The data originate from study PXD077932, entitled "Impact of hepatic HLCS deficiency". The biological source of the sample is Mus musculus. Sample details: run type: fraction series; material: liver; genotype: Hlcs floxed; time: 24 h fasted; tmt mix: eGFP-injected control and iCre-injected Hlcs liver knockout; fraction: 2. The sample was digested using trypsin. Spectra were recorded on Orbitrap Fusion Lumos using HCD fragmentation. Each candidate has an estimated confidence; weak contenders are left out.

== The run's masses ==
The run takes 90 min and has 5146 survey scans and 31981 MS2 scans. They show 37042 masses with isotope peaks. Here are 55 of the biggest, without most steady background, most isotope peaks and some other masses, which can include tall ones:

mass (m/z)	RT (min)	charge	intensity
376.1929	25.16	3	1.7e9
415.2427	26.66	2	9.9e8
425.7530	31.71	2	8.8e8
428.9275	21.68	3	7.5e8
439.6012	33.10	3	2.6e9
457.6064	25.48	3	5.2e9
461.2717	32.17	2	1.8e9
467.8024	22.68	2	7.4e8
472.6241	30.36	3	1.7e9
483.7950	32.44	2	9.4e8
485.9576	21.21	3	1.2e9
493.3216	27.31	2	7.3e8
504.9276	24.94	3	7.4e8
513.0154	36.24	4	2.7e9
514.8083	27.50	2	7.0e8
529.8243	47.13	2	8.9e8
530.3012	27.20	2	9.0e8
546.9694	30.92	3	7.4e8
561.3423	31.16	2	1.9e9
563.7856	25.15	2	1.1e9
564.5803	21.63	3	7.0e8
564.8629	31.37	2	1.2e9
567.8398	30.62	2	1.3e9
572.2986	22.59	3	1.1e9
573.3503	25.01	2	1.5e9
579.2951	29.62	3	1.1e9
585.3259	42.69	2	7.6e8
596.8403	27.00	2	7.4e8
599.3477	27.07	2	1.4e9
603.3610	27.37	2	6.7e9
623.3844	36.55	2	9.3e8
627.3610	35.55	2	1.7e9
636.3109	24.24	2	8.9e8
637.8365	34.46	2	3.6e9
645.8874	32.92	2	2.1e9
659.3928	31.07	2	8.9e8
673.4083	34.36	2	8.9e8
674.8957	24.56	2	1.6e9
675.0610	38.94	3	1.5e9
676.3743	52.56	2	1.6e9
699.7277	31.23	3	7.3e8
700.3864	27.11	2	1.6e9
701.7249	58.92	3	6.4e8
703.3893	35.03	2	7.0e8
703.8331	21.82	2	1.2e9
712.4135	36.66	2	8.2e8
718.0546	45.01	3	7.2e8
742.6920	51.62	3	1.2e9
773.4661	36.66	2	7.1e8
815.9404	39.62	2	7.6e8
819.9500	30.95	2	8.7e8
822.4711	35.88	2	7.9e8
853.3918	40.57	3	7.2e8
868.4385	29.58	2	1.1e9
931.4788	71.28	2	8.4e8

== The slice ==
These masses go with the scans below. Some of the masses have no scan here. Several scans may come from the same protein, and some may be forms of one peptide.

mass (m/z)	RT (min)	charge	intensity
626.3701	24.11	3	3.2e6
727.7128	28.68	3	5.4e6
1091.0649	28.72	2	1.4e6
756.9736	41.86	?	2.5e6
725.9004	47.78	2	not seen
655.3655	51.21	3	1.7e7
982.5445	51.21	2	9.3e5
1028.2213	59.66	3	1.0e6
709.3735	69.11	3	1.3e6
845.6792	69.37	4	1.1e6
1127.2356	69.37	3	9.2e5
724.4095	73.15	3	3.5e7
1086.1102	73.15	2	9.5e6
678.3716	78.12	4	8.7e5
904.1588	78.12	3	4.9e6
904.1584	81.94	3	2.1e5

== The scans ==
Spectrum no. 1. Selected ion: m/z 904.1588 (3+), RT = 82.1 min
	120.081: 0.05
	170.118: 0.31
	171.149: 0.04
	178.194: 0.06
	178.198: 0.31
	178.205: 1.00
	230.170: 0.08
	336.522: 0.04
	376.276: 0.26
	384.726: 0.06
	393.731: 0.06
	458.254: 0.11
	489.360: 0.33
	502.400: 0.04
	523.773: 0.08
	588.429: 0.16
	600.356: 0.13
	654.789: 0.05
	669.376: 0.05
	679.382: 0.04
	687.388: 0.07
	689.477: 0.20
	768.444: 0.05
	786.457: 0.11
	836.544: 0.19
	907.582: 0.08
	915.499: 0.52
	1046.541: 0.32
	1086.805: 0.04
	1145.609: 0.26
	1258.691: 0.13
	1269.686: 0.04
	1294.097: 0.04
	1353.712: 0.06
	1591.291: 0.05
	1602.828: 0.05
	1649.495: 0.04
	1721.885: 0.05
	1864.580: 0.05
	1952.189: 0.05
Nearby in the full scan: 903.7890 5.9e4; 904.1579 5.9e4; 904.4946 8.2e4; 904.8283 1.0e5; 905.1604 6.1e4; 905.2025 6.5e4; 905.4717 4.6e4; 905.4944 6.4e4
Assigned peaks: 376.28 [y1 +K[+229.1629]] | 489.36 [y2 +L] | 588.43 [y3 +V] | 689.48 [y4 +T] | 836.54 [y5 +F] | 907.58 [y6 +A] | 1353.71 [y10] | 600.36 [b4] | 687.39 [b5 +S] | 786.46 [b6 +V] | 915.50 [b7 +E] | 1046.54 [b8 +M] | 1145.61 [b9 +V] | 1258.69 [b10 +I] | 669.38 [b5-H2O] | 768.44 [b6-H2O] | 120.08 [immonium F] | 230.17 [whole tag]
Best match: [+229.1629]-AEGISVEMVIVEDDSAFTVLK[+229.1629]
P(correct): 99%

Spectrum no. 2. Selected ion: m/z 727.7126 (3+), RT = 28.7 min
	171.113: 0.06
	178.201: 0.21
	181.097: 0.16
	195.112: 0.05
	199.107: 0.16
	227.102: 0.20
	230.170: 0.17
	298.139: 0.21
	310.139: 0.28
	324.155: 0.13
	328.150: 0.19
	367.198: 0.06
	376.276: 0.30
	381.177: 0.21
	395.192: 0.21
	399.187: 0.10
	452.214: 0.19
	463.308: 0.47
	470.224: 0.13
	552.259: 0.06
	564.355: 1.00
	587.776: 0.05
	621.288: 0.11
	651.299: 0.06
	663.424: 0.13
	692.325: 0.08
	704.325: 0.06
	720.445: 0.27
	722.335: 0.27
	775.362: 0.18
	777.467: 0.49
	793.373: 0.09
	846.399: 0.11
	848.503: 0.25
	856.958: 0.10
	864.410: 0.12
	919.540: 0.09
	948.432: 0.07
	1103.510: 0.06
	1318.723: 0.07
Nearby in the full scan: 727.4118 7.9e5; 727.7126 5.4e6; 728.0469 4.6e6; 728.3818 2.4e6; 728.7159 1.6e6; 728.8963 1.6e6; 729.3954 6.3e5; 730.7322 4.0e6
Assigned peaks: 376.28 [y1 +K[+229.1629]] | 463.31 [y2 +S] | 564.36 [y3 +T] | 663.42 [y4 +V] | 720.45 [y5 +G] | 777.47 [y6 +G] | 848.50 [y7 +A] | 919.54 [y8 +A] | 470.22 [b5] | 793.37 [b8 +PPE] | 864.41 [b9 +A] | 452.21 [b5-H2O] | 775.36 [b8-H2O] | 846.40 [b9-H2O] | 171.11 [PT-CO internal] | 181.10 [PT-H2O internal] | 195.11 [PP internal] | 199.11 [PT internal] | 227.10 [EP internal] | 298.14 [PEA internal] | 310.14 [PTE-H2O internal] | 324.16 [EPP internal] | 328.15 [PTE internal] | 395.19 [PPEA internal] | 399.19 [APTE internal] | 621.29 [PPEAPE internal] | 651.30 [PTEPPE internal] | 230.17 [whole tag]
Best match: AAPTEPPEAPEATAAGGVTSK[+229.1629]
P(correct): 99%

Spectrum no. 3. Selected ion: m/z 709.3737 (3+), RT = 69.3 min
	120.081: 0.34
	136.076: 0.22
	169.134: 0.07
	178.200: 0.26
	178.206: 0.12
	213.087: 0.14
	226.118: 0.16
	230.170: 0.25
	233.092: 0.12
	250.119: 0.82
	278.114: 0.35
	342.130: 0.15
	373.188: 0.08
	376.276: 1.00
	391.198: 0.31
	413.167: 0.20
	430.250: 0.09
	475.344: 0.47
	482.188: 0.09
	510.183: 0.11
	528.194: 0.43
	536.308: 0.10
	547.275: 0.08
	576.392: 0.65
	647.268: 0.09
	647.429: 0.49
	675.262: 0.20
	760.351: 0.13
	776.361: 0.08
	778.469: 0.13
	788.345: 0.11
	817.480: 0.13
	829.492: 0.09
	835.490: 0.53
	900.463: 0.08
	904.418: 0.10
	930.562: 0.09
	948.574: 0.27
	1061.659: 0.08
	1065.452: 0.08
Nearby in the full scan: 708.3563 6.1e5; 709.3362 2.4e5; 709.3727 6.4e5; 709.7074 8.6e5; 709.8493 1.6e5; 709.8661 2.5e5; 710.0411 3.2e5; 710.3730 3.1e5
Assigned peaks: 376.28 [y1 +K[+229.1629]] | 475.34 [y2 +V] | 576.39 [y3 +T] | 647.43 [y4 +A] | 778.47 [y5 +M] | 835.49 [y6 +G] | 948.57 [y7 +L] | 1061.66 [y8 +L] | 278.11 [b2 +NY] | 391.20 [b3 +I] | 1065.45 [b9] | 817.48 [y6-H2O] | 930.56 [y7-H2O] | 373.19 [b3-H2O] | 250.12 [a2] | 213.09 [PD internal] | 342.13 [PDE internal] | 413.17 [PDEA internal] | 528.19 [PDEAD internal] | 675.26 [PDEADF internal] | 120.08 [immonium F] | 136.08 [immonium Y] | 230.17 [whole tag]
Best match: NYIPDEADFLLGMATVK[+229.1629]
P(correct): 99%

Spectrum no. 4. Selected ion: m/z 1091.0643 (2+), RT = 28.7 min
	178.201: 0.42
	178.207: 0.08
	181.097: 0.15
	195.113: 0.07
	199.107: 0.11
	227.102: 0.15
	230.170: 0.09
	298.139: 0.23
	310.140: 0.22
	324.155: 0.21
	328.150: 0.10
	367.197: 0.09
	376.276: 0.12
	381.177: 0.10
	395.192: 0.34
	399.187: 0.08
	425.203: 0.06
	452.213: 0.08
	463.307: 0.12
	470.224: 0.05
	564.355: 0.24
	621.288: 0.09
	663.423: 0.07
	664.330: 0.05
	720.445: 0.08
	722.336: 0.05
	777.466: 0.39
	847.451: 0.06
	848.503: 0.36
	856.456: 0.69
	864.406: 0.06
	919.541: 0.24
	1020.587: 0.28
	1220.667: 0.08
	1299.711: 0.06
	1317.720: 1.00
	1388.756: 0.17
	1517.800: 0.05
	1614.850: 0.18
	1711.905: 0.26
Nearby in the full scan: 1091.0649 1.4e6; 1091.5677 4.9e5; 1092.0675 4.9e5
The same neutral mass as scan 2, in a different charge state and at about the same time. Shared peaks include that scan's y1, y2, y3, y4, y5, y6, y7 and y8.
Assigned peaks: 376.28 [y1 +K[+229.1629]] | 463.31 [y2 +S] | 564.36 [y3 +T] | 663.42 [y4 +V] | 720.45 [y5 +G] | 777.47 [y6 +G] | 848.50 [y7 +A] | 919.54 [y8 +A] | 1020.59 [y9 +T] | 1220.67 [y11 +EA] | 1317.72 [y12 +P] | 1388.76 [y13 +A] | 1517.80 [y14 +E] | 1614.85 [y15 +P] | 1711.91 [y16 +P] | 856.46 [y16 2+] | 470.22 [b5] | 664.33 [b7 +PP] | 864.41 [b9 +EA] | 1299.71 [y12-H2O] | 847.45 [y16-H2O 2+] | 452.21 [b5-H2O] | 181.10 [PT-H2O internal] | 195.11 [PP internal] | 199.11 [PT internal] | 227.10 [EP internal] | 298.14 [PEA internal] | 310.14 [PTE-H2O internal] | 324.16 [EPP internal] | 328.15 [PTE internal] | 395.19 [PPEA internal] | 399.19 [APTE internal] | 425.20 [PTEP internal] | 621.29 [PPEAPE internal] | 230.17 [whole tag]
Best match: AAPTEPPEAPEATAAGGVTSK[+229.1629]
P(correct): 99%

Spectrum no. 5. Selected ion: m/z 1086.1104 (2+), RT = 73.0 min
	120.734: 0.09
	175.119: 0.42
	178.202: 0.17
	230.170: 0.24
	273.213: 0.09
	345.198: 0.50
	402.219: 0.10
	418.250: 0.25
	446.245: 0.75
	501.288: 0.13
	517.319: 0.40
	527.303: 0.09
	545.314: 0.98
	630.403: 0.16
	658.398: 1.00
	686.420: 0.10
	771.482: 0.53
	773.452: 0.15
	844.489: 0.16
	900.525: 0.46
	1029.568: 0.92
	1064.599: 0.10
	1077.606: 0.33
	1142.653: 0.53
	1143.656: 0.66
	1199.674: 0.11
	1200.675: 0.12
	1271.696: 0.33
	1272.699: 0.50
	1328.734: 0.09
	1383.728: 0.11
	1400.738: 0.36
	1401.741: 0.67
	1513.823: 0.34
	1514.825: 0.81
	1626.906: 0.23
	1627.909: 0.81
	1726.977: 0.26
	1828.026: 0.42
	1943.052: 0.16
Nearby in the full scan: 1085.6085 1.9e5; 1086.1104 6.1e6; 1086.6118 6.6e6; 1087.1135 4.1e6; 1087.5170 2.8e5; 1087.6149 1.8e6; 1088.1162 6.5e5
Assigned peaks: 175.12 [y1 +R] | 686.42 [y6] | 773.45 [y7 +S] | 844.49 [y8 +A] | 1271.70 [y12] | 1400.74 [y13 +E] | 1513.82 [y14 +L] | 1626.91 [y15 +L] | 345.20 [b1 +[+229.1629]-D] | 446.25 [b2 +T] | 545.31 [b3 +V] | 658.40 [b4 +L] | 771.48 [b5 +L] | 900.53 [b6 +E] | 1029.57 [b7 +E] | 1142.65 [b8 +L] | 1199.67 [b9 +G] | 527.30 [b3-H2O] | 418.25 [a2] | 517.32 [a3] | 630.40 [a4] | 1077.61 [prec-NH3 2+] | 230.17 [whole tag] | 1143.66 [b8 13C] | 1200.68 [b9 13C] | 1272.70 [y12 13C]
Best match: [+229.1629]-DTVLLEELGQASGLVLER
P(correct): 99%

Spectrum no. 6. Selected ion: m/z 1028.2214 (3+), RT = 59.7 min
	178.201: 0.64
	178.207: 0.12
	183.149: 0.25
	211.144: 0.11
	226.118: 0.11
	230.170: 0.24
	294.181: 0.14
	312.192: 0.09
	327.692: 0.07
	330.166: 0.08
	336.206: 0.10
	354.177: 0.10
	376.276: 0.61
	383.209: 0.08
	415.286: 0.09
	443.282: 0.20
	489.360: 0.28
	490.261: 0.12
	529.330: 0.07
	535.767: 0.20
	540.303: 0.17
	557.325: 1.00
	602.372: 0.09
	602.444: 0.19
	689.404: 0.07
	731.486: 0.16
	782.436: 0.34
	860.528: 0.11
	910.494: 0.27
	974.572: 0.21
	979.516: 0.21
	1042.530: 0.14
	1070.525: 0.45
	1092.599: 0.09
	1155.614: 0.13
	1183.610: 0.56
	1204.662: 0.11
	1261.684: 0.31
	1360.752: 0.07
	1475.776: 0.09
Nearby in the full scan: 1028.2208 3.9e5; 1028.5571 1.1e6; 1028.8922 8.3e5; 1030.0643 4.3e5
Assigned peaks: 376.28 [y1 +K[+229.1629]] | 489.36 [y2 +L] | 602.44 [y3 +L] | 731.49 [y4 +E] | 860.53 [y5 +E] | 974.57 [y6 +N] | 1204.66 [y8 +TE] | 1261.68 [y9 +G] | 1360.75 [y10 +V] | 1475.78 [y11 +D] | 443.28 [b3 +[+229.1629]-GGV] | 557.33 [b4 +N] | 782.44 [b6 +PQ] | 910.49 [b7 +Q] | 1070.53 [b8 +C[+57.0215]] | 1183.61 [b9 +L] | 540.30 [b4-NH3] | 415.29 [a3] | 529.33 [a4] | 1042.53 [a8] | 1155.61 [a9] | 183.15 [LP-CO internal] | 211.14 [LP internal] | 226.12 [PQ internal] | 294.18 [PIT-H2O internal] | 312.19 [PIT internal] | 330.17 [TLD internal] | 354.18 [PQQ internal] | 230.17 [whole tag]
Best match: [+229.1629]-GGVNPQQC[+57.0215]LPITLDVGTENEELLK[+229.1629]
P(correct): 99%

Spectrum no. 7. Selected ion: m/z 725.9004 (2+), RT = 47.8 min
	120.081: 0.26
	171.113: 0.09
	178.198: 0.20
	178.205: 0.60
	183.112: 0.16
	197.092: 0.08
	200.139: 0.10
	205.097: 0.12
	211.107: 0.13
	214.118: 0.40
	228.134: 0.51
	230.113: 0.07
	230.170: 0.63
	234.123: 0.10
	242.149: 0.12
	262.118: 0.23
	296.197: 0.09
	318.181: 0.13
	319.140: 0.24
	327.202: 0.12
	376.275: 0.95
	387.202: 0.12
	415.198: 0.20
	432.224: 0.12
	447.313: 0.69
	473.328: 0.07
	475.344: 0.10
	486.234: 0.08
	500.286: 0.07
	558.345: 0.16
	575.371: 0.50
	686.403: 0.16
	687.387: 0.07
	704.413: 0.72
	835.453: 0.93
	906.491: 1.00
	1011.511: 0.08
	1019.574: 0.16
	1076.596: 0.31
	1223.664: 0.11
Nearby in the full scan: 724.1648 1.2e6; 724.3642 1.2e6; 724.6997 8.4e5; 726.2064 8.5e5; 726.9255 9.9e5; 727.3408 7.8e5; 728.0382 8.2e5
Assigned peaks: 376.28 [y1 +K[+229.1629]] | 447.31 [y2 +A] | 575.37 [y3 +Q] | 704.41 [y4 +E] | 835.45 [y5 +M] | 906.49 [y6 +A] | 1019.57 [y7 +L] | 1076.60 [y8 +G] | 1223.66 [y9 +F] | 228.13 [b2 +LN] | 432.22 [b4 +FG] | 558.35 [y3-NH3] | 686.40 [y4-H2O] | 687.39 [y4-NH3] | 211.11 [b2-NH3] | 415.20 [b4-NH3] | 200.14 [a2] | 171.11 [GL internal] | 205.10 [FG internal] | 234.12 [NF-CO internal] | 242.15 [GLA internal] | 262.12 [NF internal] | 318.18 [FGL internal] | 319.14 [NFG internal] | 120.08 [immonium F] | 230.17 [whole tag]
Best match: LNFGLAMEQAK[+229.1629]
P(correct): 99%

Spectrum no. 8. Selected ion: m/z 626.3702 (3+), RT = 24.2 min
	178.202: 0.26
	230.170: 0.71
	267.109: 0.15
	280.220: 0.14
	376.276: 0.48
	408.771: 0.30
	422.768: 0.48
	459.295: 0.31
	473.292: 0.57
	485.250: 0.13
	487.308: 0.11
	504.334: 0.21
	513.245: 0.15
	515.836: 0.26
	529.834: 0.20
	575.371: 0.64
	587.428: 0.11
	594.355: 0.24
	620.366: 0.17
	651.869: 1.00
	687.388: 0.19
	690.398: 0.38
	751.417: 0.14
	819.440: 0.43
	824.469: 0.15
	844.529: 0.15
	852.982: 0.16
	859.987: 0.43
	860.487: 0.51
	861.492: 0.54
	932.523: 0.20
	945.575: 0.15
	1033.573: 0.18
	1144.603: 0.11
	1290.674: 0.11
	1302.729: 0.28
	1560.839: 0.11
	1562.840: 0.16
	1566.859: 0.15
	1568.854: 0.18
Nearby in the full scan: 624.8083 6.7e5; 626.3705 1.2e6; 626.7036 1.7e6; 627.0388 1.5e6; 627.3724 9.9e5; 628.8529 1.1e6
Assigned peaks: 376.28 [y1 +K[+229.1629]] | 504.33 [y2 +Q] | 575.37 [y3 +A] | 690.40 [y4 +D] | 819.44 [y5 +E] | 932.52 [y6 +I] | 1033.57 [y7 +T] | 1290.67 [y9 +QE] | 587.43 [b1 +[+229.1629]-K[+229.1629]] | 844.53 [b3 +QE] | 422.77 [b3 2+] | 945.58 [b4 +T] | 473.29 [b4 2+] | 529.83 [b5 2+ +I] | 594.36 [b6 2+ +E] | 1302.73 [b7 +D] | 651.87 [b7 2+] | 687.39 [b8 2+ +A] | 751.42 [b9 2+ +Q] | 487.31 [y2-NH3] | 1144.60 [y8-H2O] | 620.37 [prec-H2O 3+] | 230.17 [whole tag]
Best match: [+229.1629]-K[+229.1629]QETIEDAQK[+229.1629]
P(correct): 99%

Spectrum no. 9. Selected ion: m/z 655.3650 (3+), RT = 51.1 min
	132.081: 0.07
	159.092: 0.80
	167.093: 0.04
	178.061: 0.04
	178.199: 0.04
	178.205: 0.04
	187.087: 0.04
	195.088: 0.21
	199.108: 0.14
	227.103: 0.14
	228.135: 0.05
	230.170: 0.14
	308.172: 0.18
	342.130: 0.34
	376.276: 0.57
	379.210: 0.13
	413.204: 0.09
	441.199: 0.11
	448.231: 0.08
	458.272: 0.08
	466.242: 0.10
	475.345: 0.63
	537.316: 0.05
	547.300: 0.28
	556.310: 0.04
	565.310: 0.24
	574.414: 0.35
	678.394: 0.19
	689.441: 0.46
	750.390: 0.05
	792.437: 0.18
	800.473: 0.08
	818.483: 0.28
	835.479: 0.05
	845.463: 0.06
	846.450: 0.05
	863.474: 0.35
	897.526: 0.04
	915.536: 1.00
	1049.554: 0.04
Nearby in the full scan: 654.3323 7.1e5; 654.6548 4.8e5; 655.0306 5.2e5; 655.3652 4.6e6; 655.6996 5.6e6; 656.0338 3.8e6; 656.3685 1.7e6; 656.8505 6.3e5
Assigned peaks: 376.28 [y1 +K[+229.1629]] | 475.35 [y2 +V] | 574.41 [y3 +V] | 689.44 [y4 +D] | 818.48 [y5 +E] | 915.54 [y6 +P] | 458.27 [y6 2+] | 195.09 [b2 +GH] | 308.17 [b3 +I] | 379.21 [b4 +A] | 466.24 [b5 +S] | 565.31 [b6 +V] | 678.39 [b7 +L] | 792.44 [b8 +N] | 863.47 [b9 +A] | 1049.55 [b10 +W] | 800.47 [y5-H2O] | 897.53 [y6-H2O] | 448.23 [b5-H2O] | 547.30 [b6-H2O] | 845.46 [b9-H2O] | 846.45 [b9-NH3] | 167.09 [a2] | 537.32 [a6] | 835.48 [a9] | 199.11 [PE-CO internal] | 227.10 [PE internal] | 228.14 [LN internal] | 342.13 [PED internal] | 441.20 [PEDV internal] | 159.09 [immonium W] | 230.17 [whole tag]
Best match: GHIASVLNAWPEDVVK[+229.1629]
P(correct): 99%

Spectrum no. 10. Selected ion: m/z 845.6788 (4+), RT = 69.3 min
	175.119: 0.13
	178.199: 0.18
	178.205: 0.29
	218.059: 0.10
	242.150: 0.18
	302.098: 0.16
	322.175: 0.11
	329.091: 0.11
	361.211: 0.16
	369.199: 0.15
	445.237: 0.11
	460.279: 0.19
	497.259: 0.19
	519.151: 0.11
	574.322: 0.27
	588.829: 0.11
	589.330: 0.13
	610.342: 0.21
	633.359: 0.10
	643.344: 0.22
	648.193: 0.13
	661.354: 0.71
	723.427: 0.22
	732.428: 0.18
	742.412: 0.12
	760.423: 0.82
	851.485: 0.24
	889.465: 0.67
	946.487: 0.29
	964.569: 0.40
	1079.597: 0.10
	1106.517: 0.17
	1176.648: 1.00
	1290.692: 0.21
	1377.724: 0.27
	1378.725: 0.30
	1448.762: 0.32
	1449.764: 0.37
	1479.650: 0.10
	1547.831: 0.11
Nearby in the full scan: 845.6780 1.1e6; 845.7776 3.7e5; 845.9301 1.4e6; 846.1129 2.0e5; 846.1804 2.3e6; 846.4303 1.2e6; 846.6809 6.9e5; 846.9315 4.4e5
Assigned peaks: 175.12 [y1 +R] | 369.20 [y3 +GH] | 497.26 [y4 +Q] | 610.34 [y5 +L] | 723.43 [y6 +L] | 851.49 [y7 +Q] | 964.57 [y8 +L] | 1079.60 [y9 +D] | 1176.65 [y10 +P] | 588.83 [y10 2+] | 1290.69 [y11 +N] | 1377.72 [y12 +S] | 1448.76 [y13 +A] | 1547.83 [y14 +V] | 361.21 [b1 +[+229.1629]-M] | 460.28 [b2 +V] | 574.32 [b3 +N] | 661.35 [b4 +S] | 760.42 [b5 +V] | 889.47 [b6 +E] | 946.49 [b7 +G] | 1106.52 [b8 +C[+57.0215]] | 643.34 [b4-H2O] | 742.41 [b5-H2O] | 633.36 [a4] | 732.43 [a5] | 218.06 [GC[+57.0215] internal] | 242.15 [LQ internal] | 302.10 [ADD internal] | 589.33 [y10 2+ 13C] | 1378.73 [y12 13C] | 1449.76 [y13 13C]
Best match: [+229.1629]-MVNSVEGC[+57.0215]ADDALAGLVASNPDLQLLQGHR
P(correct): 99%

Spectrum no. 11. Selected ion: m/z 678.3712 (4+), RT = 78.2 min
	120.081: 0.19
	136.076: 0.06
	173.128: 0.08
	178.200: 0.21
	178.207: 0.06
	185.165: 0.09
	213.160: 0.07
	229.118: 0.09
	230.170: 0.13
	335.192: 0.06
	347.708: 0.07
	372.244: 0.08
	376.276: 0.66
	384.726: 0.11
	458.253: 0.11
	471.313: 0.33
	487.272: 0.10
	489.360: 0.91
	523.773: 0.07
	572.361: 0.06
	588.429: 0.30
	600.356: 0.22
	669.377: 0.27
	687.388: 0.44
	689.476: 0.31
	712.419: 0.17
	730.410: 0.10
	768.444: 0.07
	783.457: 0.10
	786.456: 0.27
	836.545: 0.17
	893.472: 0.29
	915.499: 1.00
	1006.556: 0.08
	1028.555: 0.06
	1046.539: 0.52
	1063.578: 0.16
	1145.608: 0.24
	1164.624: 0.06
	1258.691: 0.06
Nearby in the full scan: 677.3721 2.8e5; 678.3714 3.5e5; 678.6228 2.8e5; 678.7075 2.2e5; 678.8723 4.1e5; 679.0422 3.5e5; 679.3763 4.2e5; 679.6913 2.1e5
The same neutral mass as scan 1, in a different charge state, but 4 min earlier. The peaks in common include that scan's b8, b9, b10, y1, y2, y3, y4 and y5.
Assigned peaks: 376.28 [y1 +K[+229.1629]] | 489.36 [y2 +L] | 588.43 [y3 +V] | 689.48 [y4 +T] | 836.55 [y5 +F] | 487.27 [b3 +[+229.1629]-AEG] | 600.36 [b4 +I] | 687.39 [b5 +S] | 786.46 [b6 +V] | 915.50 [b7 +E] | 1046.54 [b8 +M] | 1145.61 [b9 +V] | 1258.69 [b10 +I] | 669.38 [b5-H2O] | 768.44 [b6-H2O] | 572.36 [a4] | 185.17 [VI-CO internal] | 213.16 [VI internal] | 229.12 [VE internal] | 120.08 [immonium F] | 230.17 [whole tag]
Best match: [+229.1629]-AEGISVEMVIVEDDSAFTVLK[+229.1629]
P(correct): 99%

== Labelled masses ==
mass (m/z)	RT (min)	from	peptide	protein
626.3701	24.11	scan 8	[+229.1629]-K[+229.1629]QETIEDAQK[+229.1629]	Casp8
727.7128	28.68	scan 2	AAPTEPPEAPEATAAGGVTSK[+229.1629]	Tkfc
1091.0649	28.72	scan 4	AAPTEPPEAPEATAAGGVTSK[+229.1629]	Tkfc
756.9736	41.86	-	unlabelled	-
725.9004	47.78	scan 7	LNFGLAMEQAK[+229.1629]	Tkfc
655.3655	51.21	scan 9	GHIASVLNAWPEDVVK[+229.1629]	Me1
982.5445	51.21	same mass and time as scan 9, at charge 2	GHIASVLNAWPEDVVK[+229.1629]	Me1
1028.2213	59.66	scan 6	[+229.1629]-GGVNPQQC[+57.0215]LPITLDVGTENEELLK[+229.1629]	Me1
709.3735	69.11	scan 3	NYIPDEADFLLGMATVK[+229.1629]	Casp8
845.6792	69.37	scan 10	[+229.1629]-MVNSVEGC[+57.0215]ADDALAGLVASNPDLQLLQGHR	Tkfc
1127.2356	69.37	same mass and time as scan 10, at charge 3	[+229.1629]-MVNSVEGC[+57.0215]ADDALAGLVASNPDLQLLQGHR	Tkfc
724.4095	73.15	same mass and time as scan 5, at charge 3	[+229.1629]-DTVLLEELGQASGLVLER	Mettl26
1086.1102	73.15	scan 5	[+229.1629]-DTVLLEELGQASGLVLER	Mettl26
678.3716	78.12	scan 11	[+229.1629]-AEGISVEMVIVEDDSAFTVLK[+229.1629]	Tkfc
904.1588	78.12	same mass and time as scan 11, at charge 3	[+229.1629]-AEGISVEMVIVEDDSAFTVLK[+229.1629]	Tkfc
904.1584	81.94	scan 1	[+229.1629]-AEGISVEMVIVEDDSAFTVLK[+229.1629]	Tkfc

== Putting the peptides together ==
- Scans 1, 2, 4, 7, 10 and 11: 4 peptides of Triokinase/FMN cyclase (Tkfc, Q8VC30). These scans cover residues 6-35, 116-147 and 352-372 of its 578 residues.
- Scans 3 and 8: 2 peptides of Caspase-8 (Casp8, O89110). These scans cover residues 34-43 and 393-409 of its 480 residues.
- Scans 6 and 9: 2 peptides of NADP-dependent malic enzyme (Me1, P06801). These scans cover residues 131-146 and 181-204 of its 572 residues.